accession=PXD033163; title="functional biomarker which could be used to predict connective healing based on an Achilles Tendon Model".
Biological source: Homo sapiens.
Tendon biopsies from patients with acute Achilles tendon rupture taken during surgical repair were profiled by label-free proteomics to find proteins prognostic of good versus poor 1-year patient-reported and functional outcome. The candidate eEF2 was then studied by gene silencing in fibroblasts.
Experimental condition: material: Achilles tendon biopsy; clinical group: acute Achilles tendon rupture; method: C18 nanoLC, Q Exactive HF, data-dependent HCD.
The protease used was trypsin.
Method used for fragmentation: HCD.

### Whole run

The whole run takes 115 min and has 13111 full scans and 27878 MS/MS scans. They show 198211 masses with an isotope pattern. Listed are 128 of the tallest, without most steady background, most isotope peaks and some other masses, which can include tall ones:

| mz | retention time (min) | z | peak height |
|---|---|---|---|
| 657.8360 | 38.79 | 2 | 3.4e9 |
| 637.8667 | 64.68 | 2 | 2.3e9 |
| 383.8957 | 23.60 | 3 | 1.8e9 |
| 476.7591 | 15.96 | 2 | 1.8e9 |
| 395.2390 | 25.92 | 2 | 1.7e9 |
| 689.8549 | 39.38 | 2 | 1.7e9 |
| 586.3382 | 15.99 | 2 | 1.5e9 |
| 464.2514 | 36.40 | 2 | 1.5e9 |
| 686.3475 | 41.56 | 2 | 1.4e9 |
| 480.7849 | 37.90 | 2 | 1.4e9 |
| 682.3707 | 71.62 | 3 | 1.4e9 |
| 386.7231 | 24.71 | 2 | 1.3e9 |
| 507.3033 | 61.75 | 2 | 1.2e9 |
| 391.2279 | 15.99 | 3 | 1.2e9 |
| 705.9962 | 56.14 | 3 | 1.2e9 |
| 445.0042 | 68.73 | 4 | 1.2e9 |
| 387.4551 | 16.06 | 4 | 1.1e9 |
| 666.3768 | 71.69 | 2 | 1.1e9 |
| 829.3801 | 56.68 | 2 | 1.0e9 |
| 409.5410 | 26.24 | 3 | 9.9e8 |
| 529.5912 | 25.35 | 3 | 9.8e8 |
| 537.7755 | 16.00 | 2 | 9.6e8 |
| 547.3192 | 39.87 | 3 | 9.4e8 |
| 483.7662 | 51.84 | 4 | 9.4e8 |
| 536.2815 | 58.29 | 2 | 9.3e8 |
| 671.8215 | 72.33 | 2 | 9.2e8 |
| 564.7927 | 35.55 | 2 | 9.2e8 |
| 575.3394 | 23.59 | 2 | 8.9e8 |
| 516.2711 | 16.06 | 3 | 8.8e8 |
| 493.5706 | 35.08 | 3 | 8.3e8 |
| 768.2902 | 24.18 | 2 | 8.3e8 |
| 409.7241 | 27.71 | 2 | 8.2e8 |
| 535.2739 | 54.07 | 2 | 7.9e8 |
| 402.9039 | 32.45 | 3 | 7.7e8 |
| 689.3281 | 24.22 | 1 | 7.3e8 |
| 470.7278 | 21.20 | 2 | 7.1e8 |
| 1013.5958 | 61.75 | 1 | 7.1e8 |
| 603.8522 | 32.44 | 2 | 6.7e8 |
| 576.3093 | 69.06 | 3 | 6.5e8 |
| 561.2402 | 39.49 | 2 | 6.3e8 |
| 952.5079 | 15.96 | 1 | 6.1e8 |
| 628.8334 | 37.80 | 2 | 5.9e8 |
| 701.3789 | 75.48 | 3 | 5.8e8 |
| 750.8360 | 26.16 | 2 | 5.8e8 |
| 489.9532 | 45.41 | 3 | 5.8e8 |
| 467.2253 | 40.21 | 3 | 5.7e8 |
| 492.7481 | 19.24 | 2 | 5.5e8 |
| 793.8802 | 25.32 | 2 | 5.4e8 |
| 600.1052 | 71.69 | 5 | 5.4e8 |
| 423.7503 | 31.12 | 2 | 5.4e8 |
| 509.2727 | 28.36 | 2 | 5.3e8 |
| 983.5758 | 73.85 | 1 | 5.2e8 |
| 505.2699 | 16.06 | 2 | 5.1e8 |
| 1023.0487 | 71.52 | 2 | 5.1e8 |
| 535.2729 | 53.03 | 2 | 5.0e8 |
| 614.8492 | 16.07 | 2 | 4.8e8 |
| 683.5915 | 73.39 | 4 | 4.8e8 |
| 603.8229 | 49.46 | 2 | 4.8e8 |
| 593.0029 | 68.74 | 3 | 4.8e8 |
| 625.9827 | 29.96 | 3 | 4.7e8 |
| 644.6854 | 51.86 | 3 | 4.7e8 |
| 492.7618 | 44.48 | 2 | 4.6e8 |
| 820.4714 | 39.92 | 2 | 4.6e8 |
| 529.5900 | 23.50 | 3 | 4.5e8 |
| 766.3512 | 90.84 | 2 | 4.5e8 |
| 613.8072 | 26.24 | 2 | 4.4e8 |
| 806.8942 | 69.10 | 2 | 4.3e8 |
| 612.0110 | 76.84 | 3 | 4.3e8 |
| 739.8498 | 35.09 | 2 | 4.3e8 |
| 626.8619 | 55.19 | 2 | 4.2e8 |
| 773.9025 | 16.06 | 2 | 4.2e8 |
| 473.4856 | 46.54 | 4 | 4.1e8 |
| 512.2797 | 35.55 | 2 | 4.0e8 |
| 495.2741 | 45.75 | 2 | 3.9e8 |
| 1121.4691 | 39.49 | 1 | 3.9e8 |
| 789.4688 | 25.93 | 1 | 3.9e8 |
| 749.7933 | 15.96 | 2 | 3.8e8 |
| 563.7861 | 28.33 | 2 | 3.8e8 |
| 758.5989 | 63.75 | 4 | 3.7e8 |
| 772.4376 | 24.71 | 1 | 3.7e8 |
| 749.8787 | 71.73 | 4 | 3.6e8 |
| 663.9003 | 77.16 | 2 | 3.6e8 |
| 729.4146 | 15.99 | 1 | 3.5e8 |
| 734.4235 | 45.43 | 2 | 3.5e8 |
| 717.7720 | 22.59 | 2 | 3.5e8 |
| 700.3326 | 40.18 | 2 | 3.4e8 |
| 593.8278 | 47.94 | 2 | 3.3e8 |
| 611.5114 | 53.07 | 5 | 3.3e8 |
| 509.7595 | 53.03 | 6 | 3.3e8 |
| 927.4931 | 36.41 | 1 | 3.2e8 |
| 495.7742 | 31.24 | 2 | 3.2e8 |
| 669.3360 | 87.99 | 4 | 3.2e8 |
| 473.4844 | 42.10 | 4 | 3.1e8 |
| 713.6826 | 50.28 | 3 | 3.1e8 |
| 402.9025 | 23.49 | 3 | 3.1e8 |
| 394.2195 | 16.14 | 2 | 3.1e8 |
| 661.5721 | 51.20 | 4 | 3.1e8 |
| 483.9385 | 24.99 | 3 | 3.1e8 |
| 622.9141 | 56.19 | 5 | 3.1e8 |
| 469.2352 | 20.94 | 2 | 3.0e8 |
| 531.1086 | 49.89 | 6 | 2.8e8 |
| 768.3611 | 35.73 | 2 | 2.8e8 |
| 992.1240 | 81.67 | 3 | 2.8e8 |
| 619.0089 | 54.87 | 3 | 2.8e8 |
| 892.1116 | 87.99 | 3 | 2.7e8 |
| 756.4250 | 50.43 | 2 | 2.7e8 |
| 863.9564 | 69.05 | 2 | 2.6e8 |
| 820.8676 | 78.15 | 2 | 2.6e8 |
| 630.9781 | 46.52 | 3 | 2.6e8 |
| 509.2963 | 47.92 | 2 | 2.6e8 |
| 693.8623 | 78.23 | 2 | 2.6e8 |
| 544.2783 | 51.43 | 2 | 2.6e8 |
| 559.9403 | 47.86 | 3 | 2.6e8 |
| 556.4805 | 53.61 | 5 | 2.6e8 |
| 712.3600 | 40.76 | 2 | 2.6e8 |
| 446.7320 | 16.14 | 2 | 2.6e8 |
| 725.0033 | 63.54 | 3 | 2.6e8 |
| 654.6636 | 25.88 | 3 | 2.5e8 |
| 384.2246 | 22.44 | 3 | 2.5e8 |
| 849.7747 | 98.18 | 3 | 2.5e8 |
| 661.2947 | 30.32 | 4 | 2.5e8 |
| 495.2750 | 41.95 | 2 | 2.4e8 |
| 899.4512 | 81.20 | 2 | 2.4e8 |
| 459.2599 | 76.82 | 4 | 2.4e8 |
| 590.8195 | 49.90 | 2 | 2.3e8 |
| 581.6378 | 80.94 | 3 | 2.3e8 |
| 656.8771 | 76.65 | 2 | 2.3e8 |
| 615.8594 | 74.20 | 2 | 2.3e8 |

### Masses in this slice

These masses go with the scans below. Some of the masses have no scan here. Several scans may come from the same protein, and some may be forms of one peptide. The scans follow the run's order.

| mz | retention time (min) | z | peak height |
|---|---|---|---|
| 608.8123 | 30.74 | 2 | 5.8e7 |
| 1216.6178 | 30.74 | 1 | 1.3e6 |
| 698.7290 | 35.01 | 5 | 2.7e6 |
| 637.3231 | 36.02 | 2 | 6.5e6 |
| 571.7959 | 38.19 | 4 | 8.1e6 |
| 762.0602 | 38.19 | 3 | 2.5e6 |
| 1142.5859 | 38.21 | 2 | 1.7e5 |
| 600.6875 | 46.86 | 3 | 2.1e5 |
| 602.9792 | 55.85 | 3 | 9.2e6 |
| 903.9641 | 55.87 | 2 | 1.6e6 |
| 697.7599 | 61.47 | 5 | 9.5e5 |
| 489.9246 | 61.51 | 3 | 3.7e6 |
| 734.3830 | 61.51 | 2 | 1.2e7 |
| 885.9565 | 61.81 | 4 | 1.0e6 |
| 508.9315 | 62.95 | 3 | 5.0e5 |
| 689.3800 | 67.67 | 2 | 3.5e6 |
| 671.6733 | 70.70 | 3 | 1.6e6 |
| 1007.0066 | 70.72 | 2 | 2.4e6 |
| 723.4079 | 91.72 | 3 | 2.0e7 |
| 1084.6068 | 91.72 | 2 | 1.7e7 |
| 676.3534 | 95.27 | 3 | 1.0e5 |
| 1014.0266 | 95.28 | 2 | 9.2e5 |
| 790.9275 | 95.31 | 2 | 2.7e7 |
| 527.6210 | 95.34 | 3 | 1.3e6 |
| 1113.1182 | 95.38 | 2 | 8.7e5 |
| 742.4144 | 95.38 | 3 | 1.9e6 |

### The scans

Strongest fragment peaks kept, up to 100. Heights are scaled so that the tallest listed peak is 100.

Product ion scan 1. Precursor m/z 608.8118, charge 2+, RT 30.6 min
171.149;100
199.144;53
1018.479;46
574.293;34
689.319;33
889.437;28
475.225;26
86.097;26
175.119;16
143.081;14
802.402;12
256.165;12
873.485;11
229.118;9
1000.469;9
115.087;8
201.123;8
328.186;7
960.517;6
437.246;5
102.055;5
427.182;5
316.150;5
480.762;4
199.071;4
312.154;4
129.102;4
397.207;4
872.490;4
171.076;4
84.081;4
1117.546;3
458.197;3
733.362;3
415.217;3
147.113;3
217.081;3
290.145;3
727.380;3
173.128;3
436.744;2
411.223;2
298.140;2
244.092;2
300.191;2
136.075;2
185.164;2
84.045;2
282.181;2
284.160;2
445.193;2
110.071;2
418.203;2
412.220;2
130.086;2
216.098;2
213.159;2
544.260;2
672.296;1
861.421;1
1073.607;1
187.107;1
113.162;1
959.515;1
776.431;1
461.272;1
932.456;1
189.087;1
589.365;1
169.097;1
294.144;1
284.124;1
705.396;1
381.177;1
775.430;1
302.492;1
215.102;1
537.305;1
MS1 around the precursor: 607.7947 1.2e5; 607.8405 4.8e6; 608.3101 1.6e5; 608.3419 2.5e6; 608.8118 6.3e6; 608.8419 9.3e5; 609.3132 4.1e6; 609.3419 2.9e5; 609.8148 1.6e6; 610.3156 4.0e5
Assignments: 175.119 y1, 290.145 y2, 418.203 y3, 475.225 y4, 574.293 y5, 689.319 y6, 802.402 y7, 889.437 y8, 1018.479 y9, 1117.546 y10, 199.144 b2, 328.186 b3, 415.217 b4, 458.197 y4-NH3, 672.296 y6-NH3, 1000.469 y9-H2O, 397.207 b4-H2O, 171.149 a2, 300.191 a3, 173.128 int SL-CO, 187.107 int DV-CO, 189.087 int ES-CO, 199.071 int ES-H2O, 201.123 int SL, 215.102 int DV, 216.098 int QD-CO, 217.081 int ES, 229.118 int VE, 244.092 int QD, 298.140 int VES-H2O, 316.150 int VES, 445.193 int ESLD, 84.045 immonium E-H2O, 86.097 immonium L/I, 102.055 immonium E
Candidate sequences:
  VVESLDVGQDR	0.99
Protein: Collagen alpha-3(VI) chain (COL6A3, P12111)

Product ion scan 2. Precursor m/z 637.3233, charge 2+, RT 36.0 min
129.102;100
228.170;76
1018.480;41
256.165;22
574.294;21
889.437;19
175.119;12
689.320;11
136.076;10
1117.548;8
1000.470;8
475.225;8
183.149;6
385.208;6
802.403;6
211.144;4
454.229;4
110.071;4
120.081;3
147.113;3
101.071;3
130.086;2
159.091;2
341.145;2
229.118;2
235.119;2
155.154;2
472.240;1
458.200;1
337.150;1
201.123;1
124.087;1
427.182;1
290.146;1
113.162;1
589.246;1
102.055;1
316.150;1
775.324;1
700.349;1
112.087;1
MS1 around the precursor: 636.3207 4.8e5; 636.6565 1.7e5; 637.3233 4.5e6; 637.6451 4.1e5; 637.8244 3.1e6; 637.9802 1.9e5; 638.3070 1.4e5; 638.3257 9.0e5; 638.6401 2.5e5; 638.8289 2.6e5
Against scan 1, this peptide measures about 57.02 Da heavier. Shared peaks include that scan's y2, y4, y5, y6, y7, y8, y9 and y10. Moved by the same mass: scan 1's b2 to 256.165, b3 to 385.208, b4 to 472.240.
Assignments: 175.119 y1, 290.146 y2, 475.225 y4, 574.294 y5, 689.320 y6, 802.403 y7, 889.437 y8, 1018.480 y9, 1117.548 y10, 256.165 b2, 385.208 b3, 472.240 b4, 700.349 b6, 458.200 y4-NH3, 1000.470 y9-H2O, 454.229 b4-H2O, 129.102 a1, 228.170 a2, 201.123 int SL, 229.118 int VE, 316.150 int VES, 101.071 immonium Q, 102.055 immonium E, 112.087 immonium R-NH3
Candidate sequences:
  (+57.02)-VVESLDVGQDR	0.85
Protein: Collagen alpha-3(VI) chain (COL6A3, P12111)

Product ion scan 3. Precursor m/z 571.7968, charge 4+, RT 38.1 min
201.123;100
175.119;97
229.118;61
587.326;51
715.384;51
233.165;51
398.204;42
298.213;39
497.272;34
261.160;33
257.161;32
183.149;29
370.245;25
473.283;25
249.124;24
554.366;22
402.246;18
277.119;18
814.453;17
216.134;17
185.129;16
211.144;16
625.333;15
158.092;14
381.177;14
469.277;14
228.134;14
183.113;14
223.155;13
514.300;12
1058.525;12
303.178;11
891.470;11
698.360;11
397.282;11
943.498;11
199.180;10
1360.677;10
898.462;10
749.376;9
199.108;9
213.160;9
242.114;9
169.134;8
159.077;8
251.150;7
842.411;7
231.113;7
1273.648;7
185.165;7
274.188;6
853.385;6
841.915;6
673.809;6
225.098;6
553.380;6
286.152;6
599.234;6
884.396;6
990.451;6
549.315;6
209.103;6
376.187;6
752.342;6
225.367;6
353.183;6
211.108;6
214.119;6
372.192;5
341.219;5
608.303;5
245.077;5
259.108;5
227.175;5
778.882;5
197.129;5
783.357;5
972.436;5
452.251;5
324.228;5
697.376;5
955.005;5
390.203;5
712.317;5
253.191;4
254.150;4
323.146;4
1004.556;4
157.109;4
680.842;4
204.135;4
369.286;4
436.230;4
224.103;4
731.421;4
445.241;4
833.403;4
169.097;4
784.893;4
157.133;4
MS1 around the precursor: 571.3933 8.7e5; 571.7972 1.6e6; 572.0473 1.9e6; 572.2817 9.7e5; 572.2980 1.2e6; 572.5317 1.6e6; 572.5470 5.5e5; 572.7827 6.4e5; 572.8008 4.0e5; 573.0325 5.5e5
Assignments: 175.119 y1, 303.178 y2, 402.246 y3, 473.283 y4, 587.326 y5, 715.384 y6, 814.453 y7, 943.498 y8, 1058.525 y9, 1273.648 y11, 1360.677 y12, 680.842 y12++, 749.376 y13++, 784.893 y14++, 841.915 y15++, 898.462 y16++, 955.005 y17++, 229.118 b2, 376.187 b3, 157.109 y1-H2O, 158.092 y1-NH3, 286.152 y2-NH3, 698.360 y6-NH3, 833.403 y15-NH3++, 211.108 b2-H2O, 201.123 a2, 199.180 int LL-CO, 209.103 int AH, 216.134 int SK, 225.098 int HS, 227.175 int LL, 228.134 int LN, 233.165 int FL-CO, 245.077 int DE, 249.124 int EF-CO, 259.108 int EF-H2O, 261.160 int FL, 277.119 int EF, 323.146 int NAH, 341.219 int LLN, 372.192 int EFL-H2O, 390.203 int EFL, 436.230 int LNAH, 842.411 y15++ 13C
Candidate sequences:
  VEFLLNAHSSKDEVQNAVQR	0.99
Protein: Collagen alpha-3(VI) chain (COL6A3, P12111)

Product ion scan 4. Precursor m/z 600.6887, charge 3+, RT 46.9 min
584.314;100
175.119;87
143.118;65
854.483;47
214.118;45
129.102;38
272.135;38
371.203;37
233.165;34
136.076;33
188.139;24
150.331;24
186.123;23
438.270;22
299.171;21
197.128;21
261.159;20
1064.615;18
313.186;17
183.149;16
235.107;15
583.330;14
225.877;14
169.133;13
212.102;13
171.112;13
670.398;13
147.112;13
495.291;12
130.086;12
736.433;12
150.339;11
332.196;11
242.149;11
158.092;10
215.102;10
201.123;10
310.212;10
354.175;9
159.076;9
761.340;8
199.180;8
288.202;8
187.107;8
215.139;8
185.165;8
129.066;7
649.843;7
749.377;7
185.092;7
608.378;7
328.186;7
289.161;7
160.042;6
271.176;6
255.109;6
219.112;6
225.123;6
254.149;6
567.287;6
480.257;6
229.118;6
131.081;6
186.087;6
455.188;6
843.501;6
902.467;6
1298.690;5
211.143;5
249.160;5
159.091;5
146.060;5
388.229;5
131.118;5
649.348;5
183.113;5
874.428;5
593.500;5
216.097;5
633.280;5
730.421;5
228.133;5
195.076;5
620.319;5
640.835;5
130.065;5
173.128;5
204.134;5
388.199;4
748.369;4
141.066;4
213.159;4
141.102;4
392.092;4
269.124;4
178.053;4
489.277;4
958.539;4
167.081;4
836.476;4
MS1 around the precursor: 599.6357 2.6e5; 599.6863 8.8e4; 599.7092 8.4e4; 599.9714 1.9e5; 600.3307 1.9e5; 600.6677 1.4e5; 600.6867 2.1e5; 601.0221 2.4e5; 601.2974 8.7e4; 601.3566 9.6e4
Assignments: 175.119 y1, 670.398 y7, 854.483 y9, 1064.615 y11, 171.112 b1, 299.171 b2, 495.291 b4, 608.378 b5, 736.433 b6, 158.092 y1-NH3, 836.476 y9-H2O, 143.118 a1, 271.176 a2, 214.118 int GVG, 254.149 int PGV, 310.212 int PVL, 438.270 int QPVL
Candidate sequences:
  (+57.02)-LQPVLQPLPSPGVGGKR	0.85
Protein: Collagen alpha-3(VI) chain (COL6A3, P12111)

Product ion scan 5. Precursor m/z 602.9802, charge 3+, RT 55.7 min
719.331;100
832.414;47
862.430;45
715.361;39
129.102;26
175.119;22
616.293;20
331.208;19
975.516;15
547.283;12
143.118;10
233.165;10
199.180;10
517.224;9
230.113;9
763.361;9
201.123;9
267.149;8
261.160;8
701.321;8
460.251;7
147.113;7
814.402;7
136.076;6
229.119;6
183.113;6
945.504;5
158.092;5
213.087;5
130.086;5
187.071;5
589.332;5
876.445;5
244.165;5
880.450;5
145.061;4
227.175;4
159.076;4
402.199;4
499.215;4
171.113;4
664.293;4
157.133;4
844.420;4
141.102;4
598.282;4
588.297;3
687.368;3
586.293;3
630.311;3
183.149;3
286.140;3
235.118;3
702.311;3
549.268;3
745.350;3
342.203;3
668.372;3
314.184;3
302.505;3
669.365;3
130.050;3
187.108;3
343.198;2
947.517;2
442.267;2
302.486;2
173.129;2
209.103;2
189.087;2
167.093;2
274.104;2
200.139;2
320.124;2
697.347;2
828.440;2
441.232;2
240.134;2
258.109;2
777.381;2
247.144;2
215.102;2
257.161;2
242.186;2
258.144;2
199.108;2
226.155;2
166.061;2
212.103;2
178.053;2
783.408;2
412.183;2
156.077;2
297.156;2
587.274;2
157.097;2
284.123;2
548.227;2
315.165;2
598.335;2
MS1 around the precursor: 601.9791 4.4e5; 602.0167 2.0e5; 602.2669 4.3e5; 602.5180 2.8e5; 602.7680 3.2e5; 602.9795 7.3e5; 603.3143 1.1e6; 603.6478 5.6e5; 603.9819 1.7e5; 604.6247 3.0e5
Assignments: 175.119 y1, 331.208 y3, 460.251 y4, 547.283 y5, 719.331 y7, 832.414 y8, 945.504 y9, 145.061 b2, 274.104 b3, 402.199 b4, 517.224 b5, 616.293 b6, 715.361 b7, 862.430 b8, 975.516 b9, 158.092 y1-NH3, 257.161 y2-NH3, 314.184 y3-NH3, 586.293 y6-H2O, 587.274 y6-NH3, 701.321 y7-H2O, 702.311 y7-NH3, 814.402 y8-H2O, 499.215 b5-H2O, 598.282 b6-H2O, 697.347 b7-H2O, 844.420 b8-H2O, 588.297 a6, 687.368 a7, 947.517 a9, 129.102 int GV-CO, 157.097 int GV, 159.076 int GE-CO, 187.071 int GE, 187.108 int DV-CO, 199.180 int LL-CO, 201.123 int LD-CO, 215.102 int DV, 227.175 int LL, 229.119 int LD, 233.165 int FL-CO, 240.134 int EK-H2O, 247.144 int VF, 258.144 int EK, 261.160 int FL, 286.140 int LDG, 297.156 int GEK-H2O, 315.165 int GEK, 342.203 int LLD, 343.198 int KDV, 442.267 int KDVV
Candidate sequences:
  SGEKDVVFLLDGSEGVR	0.99
Protein: Collagen alpha-3(VI) chain (COL6A3, P12111)

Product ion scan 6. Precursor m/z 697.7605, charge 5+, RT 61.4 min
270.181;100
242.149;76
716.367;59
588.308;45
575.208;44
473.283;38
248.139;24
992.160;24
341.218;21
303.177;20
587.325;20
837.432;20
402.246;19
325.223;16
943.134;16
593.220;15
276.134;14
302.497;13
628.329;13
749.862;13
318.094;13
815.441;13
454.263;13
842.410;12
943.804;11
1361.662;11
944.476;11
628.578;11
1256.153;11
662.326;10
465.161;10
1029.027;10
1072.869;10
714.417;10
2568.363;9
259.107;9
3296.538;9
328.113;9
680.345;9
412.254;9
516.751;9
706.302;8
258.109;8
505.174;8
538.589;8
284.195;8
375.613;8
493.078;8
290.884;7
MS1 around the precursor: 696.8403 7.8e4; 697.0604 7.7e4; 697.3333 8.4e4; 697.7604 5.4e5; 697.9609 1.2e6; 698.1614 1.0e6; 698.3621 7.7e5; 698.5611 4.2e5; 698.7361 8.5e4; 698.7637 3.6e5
Against scan 3, this peptide measures about 1200.61 Da heavier. Shared peaks include scan 3's y2, y3 and y4.
Assignments: 303.177 y2, 402.246 y3, 473.283 y4, 588.308 y5, 716.367 y6, 815.441 y7, 944.476 y8, 1361.662 y12, 749.862 y13++, 842.410 y15++, 1029.027 y18++, 837.432 y22+++, 943.134 y25+++, 992.160 y26+++, 270.181 b3, 242.149 int IQ, 248.139 int QF-CO, 276.134 int QF, 284.195 int AVI, 318.094 int SDD, 325.223 int PKV, 328.113 int DDP, 341.218 int VIQ, 412.254 int AVIQ, 454.263 int PKVE, 465.161 int FSDD, 714.417 int PKVEFL
Candidate sequences:
  VAVIQFSDDPKVEFLLNAHSSKDEVQN(+0.98)AVQR	0.85
  VAVIQFSDDPKVEFLLNAHSSKDEVQ(+0.98)NAVQR	0.15
Protein: Collagen alpha-3(VI) chain (COL6A3, P12111)

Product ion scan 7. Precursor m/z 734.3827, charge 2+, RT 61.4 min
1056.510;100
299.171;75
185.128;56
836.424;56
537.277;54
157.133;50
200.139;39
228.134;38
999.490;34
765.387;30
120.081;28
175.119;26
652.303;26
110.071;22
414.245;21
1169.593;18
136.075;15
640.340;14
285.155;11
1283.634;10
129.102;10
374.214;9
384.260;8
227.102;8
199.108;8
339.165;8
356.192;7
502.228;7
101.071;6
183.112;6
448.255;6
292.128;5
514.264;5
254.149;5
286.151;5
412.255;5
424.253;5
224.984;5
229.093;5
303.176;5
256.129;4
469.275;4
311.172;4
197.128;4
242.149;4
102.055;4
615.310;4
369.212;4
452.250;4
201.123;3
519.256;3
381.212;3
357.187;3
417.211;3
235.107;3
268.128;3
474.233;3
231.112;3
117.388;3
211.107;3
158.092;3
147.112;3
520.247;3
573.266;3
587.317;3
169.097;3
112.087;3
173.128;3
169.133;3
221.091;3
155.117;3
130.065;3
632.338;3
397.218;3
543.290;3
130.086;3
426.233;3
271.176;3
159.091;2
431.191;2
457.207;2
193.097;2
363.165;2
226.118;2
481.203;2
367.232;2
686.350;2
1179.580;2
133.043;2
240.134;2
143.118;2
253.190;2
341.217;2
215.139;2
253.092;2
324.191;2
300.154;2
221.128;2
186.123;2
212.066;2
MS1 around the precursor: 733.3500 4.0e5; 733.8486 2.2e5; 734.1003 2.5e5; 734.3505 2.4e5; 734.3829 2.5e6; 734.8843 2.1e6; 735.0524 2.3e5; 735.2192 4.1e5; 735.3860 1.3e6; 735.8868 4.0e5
Assignments: 175.119 y1, 303.176 y2, 374.214 y3, 537.277 y4, 652.303 y5, 765.387 y6, 836.424 y7, 999.490 y8, 1056.510 y9, 1169.593 y10, 1283.634 y11, 185.128 b2, 299.171 b3, 412.255 b4, 469.275 b5, 632.338 b6, 158.092 y1-NH3, 286.151 y2-NH3, 357.187 y3-NH3, 520.247 y4-NH3, 452.250 b5-NH3, 615.310 b6-NH3, 686.350 b7-NH3, 157.133 a2, 271.176 a3, 384.260 a4, 193.097 int GY-CO, 200.139 int LN-CO, 221.091 int GY, 228.134 int LN, 235.107 int YA, 285.155 int NLG, 292.128 int GYA, 300.154 int ALD, 341.217 int LNL, 363.165 int YAQ, 101.071 immonium Q, 112.087 immonium R-NH3, 136.075 immonium Y
Candidate sequences:
  ALNLGYALDYAQR	0.99
Protein: Collagen alpha-3(VI) chain (COL6A3, P12111)

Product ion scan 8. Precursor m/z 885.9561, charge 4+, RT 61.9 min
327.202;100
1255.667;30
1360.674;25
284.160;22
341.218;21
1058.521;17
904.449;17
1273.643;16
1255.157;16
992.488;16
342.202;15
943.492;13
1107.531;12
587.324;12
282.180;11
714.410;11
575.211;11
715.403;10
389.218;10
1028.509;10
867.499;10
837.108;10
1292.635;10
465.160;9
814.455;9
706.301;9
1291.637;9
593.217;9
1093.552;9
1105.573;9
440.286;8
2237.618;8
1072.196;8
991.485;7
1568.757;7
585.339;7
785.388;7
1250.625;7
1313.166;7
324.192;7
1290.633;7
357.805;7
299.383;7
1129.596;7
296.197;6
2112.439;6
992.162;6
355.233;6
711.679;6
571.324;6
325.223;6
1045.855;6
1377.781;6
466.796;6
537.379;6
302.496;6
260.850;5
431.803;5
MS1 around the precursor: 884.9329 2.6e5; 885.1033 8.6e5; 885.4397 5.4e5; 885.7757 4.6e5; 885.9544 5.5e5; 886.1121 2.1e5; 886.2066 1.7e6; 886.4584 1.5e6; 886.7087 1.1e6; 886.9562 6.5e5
Assignments: 587.324 y5, 814.455 y7, 943.492 y8, 1058.521 y9, 1273.643 y11, 1360.674 y12, 1568.757 y14, 1255.157 y22++, 837.108 y22+++, 1072.196 y28+++, 327.202 b3, 440.286 b4, 715.403 b6, 325.223 int PKV, 341.218 int VIQ, 389.218 int IQF, 465.160 int FSDD, 1255.667 y22++ 13C
Candidate sequences:
  (+57.02)-VAVIQFSDDPKVEFLLNAHSSKDEVQNAVQR	0.35
Protein: Collagen alpha-3(VI) chain (COL6A3, P12111), if the peptide is right

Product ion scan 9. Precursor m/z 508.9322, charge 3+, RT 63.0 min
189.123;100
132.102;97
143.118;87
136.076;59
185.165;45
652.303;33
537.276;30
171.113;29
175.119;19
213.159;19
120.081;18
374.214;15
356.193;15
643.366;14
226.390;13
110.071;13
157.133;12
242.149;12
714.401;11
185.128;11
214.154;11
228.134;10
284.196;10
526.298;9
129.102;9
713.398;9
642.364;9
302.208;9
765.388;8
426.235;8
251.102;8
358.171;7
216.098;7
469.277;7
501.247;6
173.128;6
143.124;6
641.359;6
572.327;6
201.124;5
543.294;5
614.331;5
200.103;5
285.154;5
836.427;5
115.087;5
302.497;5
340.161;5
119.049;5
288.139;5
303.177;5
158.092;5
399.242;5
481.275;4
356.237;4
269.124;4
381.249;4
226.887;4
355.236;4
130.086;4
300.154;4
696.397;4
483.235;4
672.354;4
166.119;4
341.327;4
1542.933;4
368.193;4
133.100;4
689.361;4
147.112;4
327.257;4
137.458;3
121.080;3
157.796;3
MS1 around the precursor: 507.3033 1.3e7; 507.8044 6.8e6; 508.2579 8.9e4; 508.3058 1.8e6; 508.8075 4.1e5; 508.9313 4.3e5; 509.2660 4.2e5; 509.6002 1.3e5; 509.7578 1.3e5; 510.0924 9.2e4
Relative to scan 7, the neutral mass is about 57.02 Da heavier. Shared peaks include that scan's y1, y2, y3, y4, y5, y6 and y7. Moved by the same mass: scan 7's b2 to 242.149, b3 to 356.193, b4 to 469.277, b5 to 526.298, b6 to 689.361.
Assignments: 175.119 y1, 303.177 y2, 374.214 y3, 537.276 y4, 652.303 y5, 765.388 y6, 836.427 y7, 242.149 b2, 356.193 b3, 469.277 b4, 526.298 b5, 689.361 b6, 158.092 y1-NH3, 214.154 a2, 285.154 int NLG, 300.154 int ALD, 136.076 immonium Y
Candidate sequences:
  (+57.02)-ALNLGYALDYAQR	0.70
Protein: Collagen alpha-3(VI) chain (COL6A3, P12111), if the peptide is right

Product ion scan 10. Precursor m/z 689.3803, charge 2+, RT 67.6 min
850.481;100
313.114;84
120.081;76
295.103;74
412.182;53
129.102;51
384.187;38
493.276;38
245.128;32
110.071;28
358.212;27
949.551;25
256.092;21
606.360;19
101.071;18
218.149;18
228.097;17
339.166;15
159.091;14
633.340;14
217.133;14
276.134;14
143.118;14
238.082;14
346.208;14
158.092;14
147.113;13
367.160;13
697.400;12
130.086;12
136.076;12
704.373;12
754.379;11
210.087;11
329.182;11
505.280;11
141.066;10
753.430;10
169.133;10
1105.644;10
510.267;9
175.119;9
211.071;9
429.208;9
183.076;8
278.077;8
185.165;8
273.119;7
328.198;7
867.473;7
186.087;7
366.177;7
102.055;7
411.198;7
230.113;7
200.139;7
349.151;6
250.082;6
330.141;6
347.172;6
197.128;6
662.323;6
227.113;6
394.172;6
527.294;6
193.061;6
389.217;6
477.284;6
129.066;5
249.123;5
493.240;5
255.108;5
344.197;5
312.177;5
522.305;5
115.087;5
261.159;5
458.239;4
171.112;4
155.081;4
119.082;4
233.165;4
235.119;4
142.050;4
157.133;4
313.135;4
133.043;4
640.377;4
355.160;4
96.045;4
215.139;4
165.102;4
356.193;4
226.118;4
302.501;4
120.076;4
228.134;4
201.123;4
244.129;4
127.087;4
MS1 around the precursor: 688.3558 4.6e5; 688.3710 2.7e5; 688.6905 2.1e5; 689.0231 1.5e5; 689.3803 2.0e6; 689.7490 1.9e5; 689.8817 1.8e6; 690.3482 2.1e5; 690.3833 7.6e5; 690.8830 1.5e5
Assignments: 147.113 y1, 218.149 y2, 346.208 y3, 493.276 y4, 606.360 y5, 753.430 y6, 850.481 y7, 949.551 y8, 1105.644 y10, 186.087 b1, 273.119 b2, 330.141 b3, 429.208 b4, 129.102 y1-H2O, 130.086 y1-NH3, 200.139 y2-H2O, 201.123 y2-NH3, 328.198 y3-H2O, 329.182 y3-NH3, 255.108 b2-H2O, 256.092 b2-NH3, 313.114 b3-NH3, 411.198 b4-H2O, 412.182 b4-NH3, 510.267 b5-H2O, 867.473 b8-H2O, 158.092 a1, 169.133 int VP-CO, 197.128 int VP, 217.133 int PF-CO, 226.118 int SGV-H2O, 233.165 int FI-CO, 244.129 int SGV, 245.128 int PF, 261.159 int FI, 276.134 int FQ, 344.197 int VPF, 347.172 int FQA, 358.212 int PFI, 389.217 int IFQ, 505.280 int PFIF, 633.340 int PFIFQ, 704.373 int PFIFQA, 101.071 immonium Q, 120.081 immonium F
Candidate sequences:
  (+57.02)-QSGVVPFIFQAK	0.60
Protein: Collagen alpha-3(VI) chain (COL6A3, P12111), if the peptide is right

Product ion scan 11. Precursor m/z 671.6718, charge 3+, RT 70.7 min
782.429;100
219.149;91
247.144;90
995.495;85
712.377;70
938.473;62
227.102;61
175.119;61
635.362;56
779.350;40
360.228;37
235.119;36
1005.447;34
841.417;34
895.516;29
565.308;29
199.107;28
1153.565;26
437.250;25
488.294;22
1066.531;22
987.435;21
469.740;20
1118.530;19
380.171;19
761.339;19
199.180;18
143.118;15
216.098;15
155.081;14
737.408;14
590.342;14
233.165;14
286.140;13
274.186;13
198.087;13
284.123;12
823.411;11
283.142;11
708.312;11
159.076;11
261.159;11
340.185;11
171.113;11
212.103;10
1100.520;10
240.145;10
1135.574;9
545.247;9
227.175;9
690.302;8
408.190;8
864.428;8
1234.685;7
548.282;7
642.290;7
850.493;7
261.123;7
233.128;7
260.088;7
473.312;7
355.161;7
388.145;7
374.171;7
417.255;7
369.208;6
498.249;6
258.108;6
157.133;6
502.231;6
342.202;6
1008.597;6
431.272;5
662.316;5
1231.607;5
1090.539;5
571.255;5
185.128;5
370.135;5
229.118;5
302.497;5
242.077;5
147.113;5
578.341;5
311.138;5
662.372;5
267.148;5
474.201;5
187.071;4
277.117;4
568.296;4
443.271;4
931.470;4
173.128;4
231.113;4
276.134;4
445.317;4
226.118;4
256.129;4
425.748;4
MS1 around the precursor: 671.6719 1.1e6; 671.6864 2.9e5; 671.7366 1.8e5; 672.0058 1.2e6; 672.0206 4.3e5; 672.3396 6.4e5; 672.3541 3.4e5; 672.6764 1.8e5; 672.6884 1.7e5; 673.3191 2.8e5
Assignments: 175.119 y1, 274.186 y2, 437.250 y3, 565.308 y4, 712.377 y5, 841.417 y6, 938.473 y7, 469.740 y7++, 995.495 y8, 498.249 y8++, 1066.531 y9, 1153.565 y10, 247.144 b2, 360.228 b3, 473.312 b4, 548.282 y4-NH3, 823.411 y6-H2O, 219.149 a2, 445.317 a4, 155.081 int GP, 159.076 int SA, 198.087 int SQ-H2O, 199.107 int PE-CO, 199.180 int LI-CO, 216.098 int SQ, 226.118 int AGP, 227.102 int PE, 227.175 int LI, 229.118 int ID, 233.165 int FL-CO, 242.077 int DGS-H2O, 260.088 int DGS, 261.159 int FL, 276.134 int FQ, 277.117 int EF, 284.123 int GPE, 286.140 int IDG, 342.202 int LID, 355.161 int AGPE, 374.171 int PEF, 388.145 int DGSQ, 502.231 int PEFQ
Candidate sequences:
  VFLIDGSQSAGPEFQYVR	0.99
Protein: Collagen alpha-3(VI) chain (COL6A3, P12111)

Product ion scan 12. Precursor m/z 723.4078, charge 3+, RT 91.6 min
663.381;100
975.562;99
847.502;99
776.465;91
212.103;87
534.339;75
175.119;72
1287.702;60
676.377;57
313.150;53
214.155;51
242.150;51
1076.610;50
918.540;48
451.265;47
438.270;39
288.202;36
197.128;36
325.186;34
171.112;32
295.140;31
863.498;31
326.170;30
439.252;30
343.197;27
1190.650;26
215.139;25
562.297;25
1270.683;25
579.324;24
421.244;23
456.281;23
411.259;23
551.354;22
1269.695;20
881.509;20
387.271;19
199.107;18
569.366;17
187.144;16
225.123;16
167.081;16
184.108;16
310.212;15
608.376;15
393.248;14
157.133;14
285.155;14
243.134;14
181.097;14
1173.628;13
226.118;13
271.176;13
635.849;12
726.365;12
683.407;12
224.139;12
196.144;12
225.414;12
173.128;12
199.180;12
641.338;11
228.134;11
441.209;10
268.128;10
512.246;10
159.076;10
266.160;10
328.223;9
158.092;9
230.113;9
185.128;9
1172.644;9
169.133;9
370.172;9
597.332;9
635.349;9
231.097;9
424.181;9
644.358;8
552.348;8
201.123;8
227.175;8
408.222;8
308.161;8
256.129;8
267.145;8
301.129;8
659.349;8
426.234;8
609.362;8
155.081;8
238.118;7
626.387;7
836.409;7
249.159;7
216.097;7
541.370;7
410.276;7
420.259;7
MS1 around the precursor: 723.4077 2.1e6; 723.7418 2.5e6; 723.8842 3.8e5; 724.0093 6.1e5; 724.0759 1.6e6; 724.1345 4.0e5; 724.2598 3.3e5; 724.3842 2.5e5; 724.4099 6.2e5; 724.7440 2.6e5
Assignments: 175.119 y1, 288.202 y2, 387.271 y3, 534.339 y4, 663.381 y5, 776.465 y6, 847.502 y7, 918.540 y8, 975.562 y9, 1076.610 y10, 1190.650 y11, 1287.702 y12, 644.358 y12++, 242.150 b2, 343.197 b3, 456.281 b4, 569.366 b5, 626.387 b6, 683.407 b7, 881.509 b9, 158.092 y1-NH3, 271.176 y2-NH3, 1172.644 y11-H2O, 1173.628 y11-NH3, 1269.695 y12-H2O, 1270.683 y12-NH3, 635.349 y12-H2O++, 224.139 b2-H2O, 225.123 b2-NH3, 325.186 b3-H2O, 326.170 b3-NH3, 438.270 b4-H2O, 439.252 b4-NH3, 551.354 b5-H2O, 608.376 b6-H2O, 609.362 b6-NH3, 863.498 b9-H2O, 214.155 a2, 541.370 a5, 155.081 int GP, 157.133 int AL-CO, 159.076 int TG, 171.112 int LG, 181.097 int PT-H2O, 184.108 int PN-CO, 185.128 int AL, 187.144 int LT-CO, 197.128 int LT-H2O, 199.107 int PT, 199.180 int LL-CO, 212.103 int PN, 215.139 int LT, 216.097 int NT, 227.175 int LL, 228.134 int LGG, 230.113 int TGA, 238.118 int GPT-H2O, 243.134 int LE, 256.129 int GPT, 295.140 int TPN-H2O, 310.212 int LTL-H2O, 313.150 int TPN, 328.223 int LTL, 370.172 int PNTG, 441.209 int PNTGA, 512.246 int PNTGAA, 635.849 y12-H2O++ 13C
Candidate sequences:
  QLTLLGGPTPNTGAALEFVLR	0.99
Protein: Collagen alpha-3(VI) chain (COL6A3, P12111)

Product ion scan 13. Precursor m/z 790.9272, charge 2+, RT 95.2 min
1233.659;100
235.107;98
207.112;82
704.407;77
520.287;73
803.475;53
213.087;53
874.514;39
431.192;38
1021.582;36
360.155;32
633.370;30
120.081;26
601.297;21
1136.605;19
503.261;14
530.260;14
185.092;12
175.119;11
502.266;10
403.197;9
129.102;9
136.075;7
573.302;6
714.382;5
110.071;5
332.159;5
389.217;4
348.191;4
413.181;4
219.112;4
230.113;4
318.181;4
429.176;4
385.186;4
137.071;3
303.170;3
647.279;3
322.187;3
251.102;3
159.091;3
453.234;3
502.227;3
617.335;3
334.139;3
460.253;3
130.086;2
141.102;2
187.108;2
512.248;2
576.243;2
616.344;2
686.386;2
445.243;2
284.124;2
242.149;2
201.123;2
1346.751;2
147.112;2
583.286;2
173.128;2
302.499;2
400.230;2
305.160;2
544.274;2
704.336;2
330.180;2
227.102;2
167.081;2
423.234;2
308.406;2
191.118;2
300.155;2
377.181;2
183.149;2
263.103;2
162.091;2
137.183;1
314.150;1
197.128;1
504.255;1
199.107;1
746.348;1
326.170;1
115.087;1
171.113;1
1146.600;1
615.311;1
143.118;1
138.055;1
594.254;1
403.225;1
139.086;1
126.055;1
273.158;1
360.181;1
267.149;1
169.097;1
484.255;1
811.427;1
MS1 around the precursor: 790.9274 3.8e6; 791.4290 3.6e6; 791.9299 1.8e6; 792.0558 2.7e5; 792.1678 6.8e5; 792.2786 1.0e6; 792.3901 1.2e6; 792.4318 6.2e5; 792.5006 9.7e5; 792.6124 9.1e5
Assignments: 175.119 y1, 322.187 y2, 423.234 y3, 520.287 y4, 633.370 y5, 704.407 y6, 803.475 y7, 874.514 y8, 1021.582 y9, 1136.605 y10, 1233.659 y11, 617.335 y11++, 1346.751 y12, 235.107 b2, 348.191 b3, 445.243 b4, 305.160 y2-NH3, 503.261 y4-NH3, 616.344 y5-NH3, 330.180 b3-H2O, 207.112 a2, 143.118 int AV-CO, 171.113 int AV, 185.092 int PD-CO, 191.118 int FA-CO, 199.107 int PT, 213.087 int PD, 219.112 int FA, 242.149 int AVA, 263.103 int DF, 318.181 int FAV, 326.170 int IPD, 334.139 int DFA, 360.155 int PDF, 389.217 int FAVA, 431.192 int PDFA, 530.260 int PDFAV, 601.297 int PDFAVA, 120.081 immonium F
Candidate sequences:
  SFIPDFAVAIPTFR	0.99
Protein: Collagen alpha-3(VI) chain (COL6A3, P12111)

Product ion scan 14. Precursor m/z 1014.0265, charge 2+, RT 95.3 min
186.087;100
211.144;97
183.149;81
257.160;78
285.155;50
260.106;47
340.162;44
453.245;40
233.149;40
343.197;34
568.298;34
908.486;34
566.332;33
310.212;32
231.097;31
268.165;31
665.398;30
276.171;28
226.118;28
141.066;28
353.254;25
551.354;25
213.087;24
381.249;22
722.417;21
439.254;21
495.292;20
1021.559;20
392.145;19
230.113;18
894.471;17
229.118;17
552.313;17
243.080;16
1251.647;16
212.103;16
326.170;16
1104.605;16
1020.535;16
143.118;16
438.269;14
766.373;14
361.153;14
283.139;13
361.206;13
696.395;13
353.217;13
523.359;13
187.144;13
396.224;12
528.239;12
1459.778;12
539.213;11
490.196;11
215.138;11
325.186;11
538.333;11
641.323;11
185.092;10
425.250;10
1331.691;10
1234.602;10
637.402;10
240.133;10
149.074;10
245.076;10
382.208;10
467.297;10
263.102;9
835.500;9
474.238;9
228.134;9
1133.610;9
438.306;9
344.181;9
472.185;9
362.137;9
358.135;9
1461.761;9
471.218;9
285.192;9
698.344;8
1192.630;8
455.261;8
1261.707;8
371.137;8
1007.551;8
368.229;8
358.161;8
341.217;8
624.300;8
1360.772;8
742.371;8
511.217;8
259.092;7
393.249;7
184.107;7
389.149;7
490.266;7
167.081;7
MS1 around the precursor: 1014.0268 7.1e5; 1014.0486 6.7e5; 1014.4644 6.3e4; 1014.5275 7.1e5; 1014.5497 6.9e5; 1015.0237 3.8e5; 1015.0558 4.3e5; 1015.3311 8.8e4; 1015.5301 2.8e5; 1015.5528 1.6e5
Assignments: 233.149 y2, 361.206 y3, 186.087 b3, 285.155 b4, 382.208 b5, 495.292 b6, 552.313 b7, 665.398 b8, 722.417 b9, 835.500 b10, 1192.630 b14, 215.138 y2-H2O, 343.197 y3-H2O, 344.181 y3-NH3, 474.238 y4-H2O, 257.160 a4, 467.297 a6, 637.402 a8, 228.134 int GAV, 268.165 int AVP, 310.212 int VPI, 325.186 int GAVP, 341.217 int IGIG, 358.135 int GNAD, 361.153 int MQT, 362.137 int TEM, 371.137 int EMQ-H2O, 381.249 int AVPI, 389.149 int EMQ, 438.269 int PIGIG, 490.196 int TEMQ, 551.354 int PIGIGI
Candidate sequences:
  GGAVPIGIGIGNADITEMQTI	0.99
Protein: Collagen alpha-3(VI) chain (COL6A3, P12111)

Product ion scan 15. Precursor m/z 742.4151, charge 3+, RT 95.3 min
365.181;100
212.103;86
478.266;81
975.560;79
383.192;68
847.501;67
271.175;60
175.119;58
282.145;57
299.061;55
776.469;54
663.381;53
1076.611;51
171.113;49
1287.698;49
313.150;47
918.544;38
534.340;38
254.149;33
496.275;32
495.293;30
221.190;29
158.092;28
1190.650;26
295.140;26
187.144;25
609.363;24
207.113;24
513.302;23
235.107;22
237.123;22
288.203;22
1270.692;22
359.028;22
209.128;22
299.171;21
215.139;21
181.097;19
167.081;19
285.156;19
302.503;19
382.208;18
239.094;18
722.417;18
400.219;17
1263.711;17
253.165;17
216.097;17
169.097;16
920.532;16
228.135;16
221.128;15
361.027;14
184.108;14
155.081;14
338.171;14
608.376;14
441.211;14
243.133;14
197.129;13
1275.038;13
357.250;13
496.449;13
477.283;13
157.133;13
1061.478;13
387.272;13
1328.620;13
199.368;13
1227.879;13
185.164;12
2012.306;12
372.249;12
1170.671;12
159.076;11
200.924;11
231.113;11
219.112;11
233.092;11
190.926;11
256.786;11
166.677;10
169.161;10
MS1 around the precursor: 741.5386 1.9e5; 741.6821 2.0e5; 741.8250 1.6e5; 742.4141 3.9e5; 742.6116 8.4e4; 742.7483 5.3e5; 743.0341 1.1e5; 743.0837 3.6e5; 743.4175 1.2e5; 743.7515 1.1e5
Compared with scan 12, this peptide measures about 57.02 Da heavier. Shared peaks include that scan's y5, y6, y7, y8, y9, y10, y11 and y12. Moved by the same mass: scan 12's b2 to 299.171, b3 to 400.219, b4 to 513.302.
Assignments: 175.119 y1, 288.203 y2, 387.272 y3, 534.340 y4, 663.381 y5, 776.469 y6, 847.501 y7, 918.544 y8, 975.560 y9, 1076.611 y10, 1190.650 y11, 1287.698 y12, 299.171 b2, 400.219 b3, 513.302 b4, 1270.692 y12-NH3, 282.145 b2-NH3, 382.208 b3-H2O, 383.192 b3-NH3, 495.293 b4-H2O, 496.275 b4-NH3, 608.376 b5-H2O, 609.363 b5-NH3, 722.417 b7-H2O, 158.092 a1, 271.175 a2, 155.081 int GP, 159.076 int TG, 171.113 int LG, 184.108 int PN-CO, 187.144 int LT-CO, 197.129 int LT-H2O, 212.103 int PN, 215.139 int LT, 216.097 int NT, 228.135 int LGG, 243.133 int LE, 295.140 int TPN-H2O, 313.150 int TPN, 441.211 int PNTGA
Candidate sequences:
  (+57.02)-QLTLLGGPTPNTGAALEFVLR	0.55
Protein: Collagen alpha-3(VI) chain (COL6A3, P12111), if the peptide is right

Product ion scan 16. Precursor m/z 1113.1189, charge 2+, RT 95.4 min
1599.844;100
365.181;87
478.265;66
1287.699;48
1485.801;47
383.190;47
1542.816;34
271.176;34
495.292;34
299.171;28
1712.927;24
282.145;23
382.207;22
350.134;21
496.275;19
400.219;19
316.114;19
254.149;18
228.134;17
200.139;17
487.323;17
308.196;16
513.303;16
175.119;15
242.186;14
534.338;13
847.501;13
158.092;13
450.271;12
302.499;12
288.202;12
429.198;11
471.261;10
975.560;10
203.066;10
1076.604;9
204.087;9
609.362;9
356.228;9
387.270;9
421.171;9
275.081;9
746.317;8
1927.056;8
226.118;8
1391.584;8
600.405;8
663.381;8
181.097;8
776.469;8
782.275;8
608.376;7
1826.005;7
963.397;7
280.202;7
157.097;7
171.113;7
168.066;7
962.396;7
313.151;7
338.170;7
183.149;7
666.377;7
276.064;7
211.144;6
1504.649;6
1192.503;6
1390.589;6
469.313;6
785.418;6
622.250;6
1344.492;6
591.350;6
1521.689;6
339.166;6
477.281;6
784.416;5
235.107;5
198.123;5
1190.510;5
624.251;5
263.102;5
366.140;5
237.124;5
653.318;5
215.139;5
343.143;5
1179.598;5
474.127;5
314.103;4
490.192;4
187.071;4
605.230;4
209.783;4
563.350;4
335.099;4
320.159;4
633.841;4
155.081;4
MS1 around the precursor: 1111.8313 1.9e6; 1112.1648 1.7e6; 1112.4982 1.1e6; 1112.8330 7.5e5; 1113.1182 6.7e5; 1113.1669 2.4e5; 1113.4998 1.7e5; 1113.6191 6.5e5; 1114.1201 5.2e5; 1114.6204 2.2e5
Assignments: 175.119 y1, 288.202 y2, 387.270 y3, 534.338 y4, 663.381 y5, 776.469 y6, 847.501 y7, 975.560 y9, 1076.604 y10, 1287.699 y12, 1485.801 y14, 1542.816 y15, 1599.844 y16, 1712.927 y17, 1826.005 y18, 1927.056 y19, 299.171 b2, 400.219 b3, 513.303 b4, 282.145 b2-NH3, 382.207 b3-H2O, 383.190 b3-NH3, 495.292 b4-H2O, 496.275 b4-NH3, 608.376 b5-H2O, 609.362 b5-NH3, 666.377 b6-NH3, 158.092 a1, 271.176 a2, 155.081 int GP, 171.113 int LG, 215.139 int LT, 228.134 int LGG, 313.151 int TPN
Candidate sequences:
  (+57.02)-QLTLLGGPTPNTGAALEFVLR	0.30
Protein: Collagen alpha-3(VI) chain (COL6A3, P12111), if the peptide is right

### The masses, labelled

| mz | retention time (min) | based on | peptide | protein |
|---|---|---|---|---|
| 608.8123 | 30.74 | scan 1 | VVESLDVGQDR | COL6A3 |
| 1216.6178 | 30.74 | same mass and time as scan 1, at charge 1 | VVESLDVGQDR | COL6A3 |
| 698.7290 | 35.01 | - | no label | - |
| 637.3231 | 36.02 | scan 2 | (+57.02)-VVESLDVGQDR | COL6A3 |
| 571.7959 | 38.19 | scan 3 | VEFLLNAHSSKDEVQNAVQR | COL6A3 |
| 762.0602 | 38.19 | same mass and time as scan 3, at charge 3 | VEFLLNAHSSKDEVQNAVQR | COL6A3 |
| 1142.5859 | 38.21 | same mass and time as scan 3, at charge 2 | VEFLLNAHSSKDEVQNAVQR | COL6A3 |
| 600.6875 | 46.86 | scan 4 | (+57.02)-LQPVLQPLPSPGVGGKR | COL6A3 |
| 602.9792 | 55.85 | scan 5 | SGEKDVVFLLDGSEGVR | COL6A3 |
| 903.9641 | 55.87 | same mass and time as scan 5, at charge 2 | SGEKDVVFLLDGSEGVR | COL6A3 |
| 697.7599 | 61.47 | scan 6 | VAVIQFSDDPKVEFLLNAHSSKDEVQN(+0.98)AVQR (site uncertain) | COL6A3 |
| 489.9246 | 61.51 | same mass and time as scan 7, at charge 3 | ALNLGYALDYAQR | COL6A3 |
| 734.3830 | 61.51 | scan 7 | ALNLGYALDYAQR | COL6A3 |
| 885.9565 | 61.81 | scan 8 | (+57.02)-VAVIQFSDDPKVEFLLNAHSSKDEVQNAVQR (only a guess) | COL6A3, if the peptide is right |
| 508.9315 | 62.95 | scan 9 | (+57.02)-ALNLGYALDYAQR (uncertain) | COL6A3, if the peptide is right |
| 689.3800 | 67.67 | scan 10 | (+57.02)-QSGVVPFIFQAK (uncertain) | COL6A3, if the peptide is right |
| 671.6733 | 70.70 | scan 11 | VFLIDGSQSAGPEFQYVR | COL6A3 |
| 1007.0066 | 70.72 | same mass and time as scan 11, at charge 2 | VFLIDGSQSAGPEFQYVR | COL6A3 |
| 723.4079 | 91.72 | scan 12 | QLTLLGGPTPNTGAALEFVLR | COL6A3 |
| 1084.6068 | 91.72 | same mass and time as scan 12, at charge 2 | QLTLLGGPTPNTGAALEFVLR | COL6A3 |
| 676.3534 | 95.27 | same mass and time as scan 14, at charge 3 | GGAVPIGIGIGNADITEMQTI | COL6A3 |
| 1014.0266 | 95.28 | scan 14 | GGAVPIGIGIGNADITEMQTI | COL6A3 |
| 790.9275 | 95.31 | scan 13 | SFIPDFAVAIPTFR | COL6A3 |
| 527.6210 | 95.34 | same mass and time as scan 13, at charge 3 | SFIPDFAVAIPTFR | COL6A3 |
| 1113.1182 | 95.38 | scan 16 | (+57.02)-QLTLLGGPTPNTGAALEFVLR (only a guess) | COL6A3, if the peptide is right |
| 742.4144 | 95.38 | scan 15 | (+57.02)-QLTLLGGPTPNTGAALEFVLR (uncertain) | COL6A3, if the peptide is right |

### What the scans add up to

- Scans 1, 2, 3, 4, 5, 6, 7, 11, 12, 13 and 14: 10 peptides of Collagen alpha-3(VI) chain (COL6A3, P12111). These scans cover residues 913-925, 1025-1041, 1054-1064, 1097-1117, 1158-1192, 1216-1232, 1235-1252 and 1271-1301 of its 3177 residues. Scans 8, 9, 10, 15 and 16 may belong here too.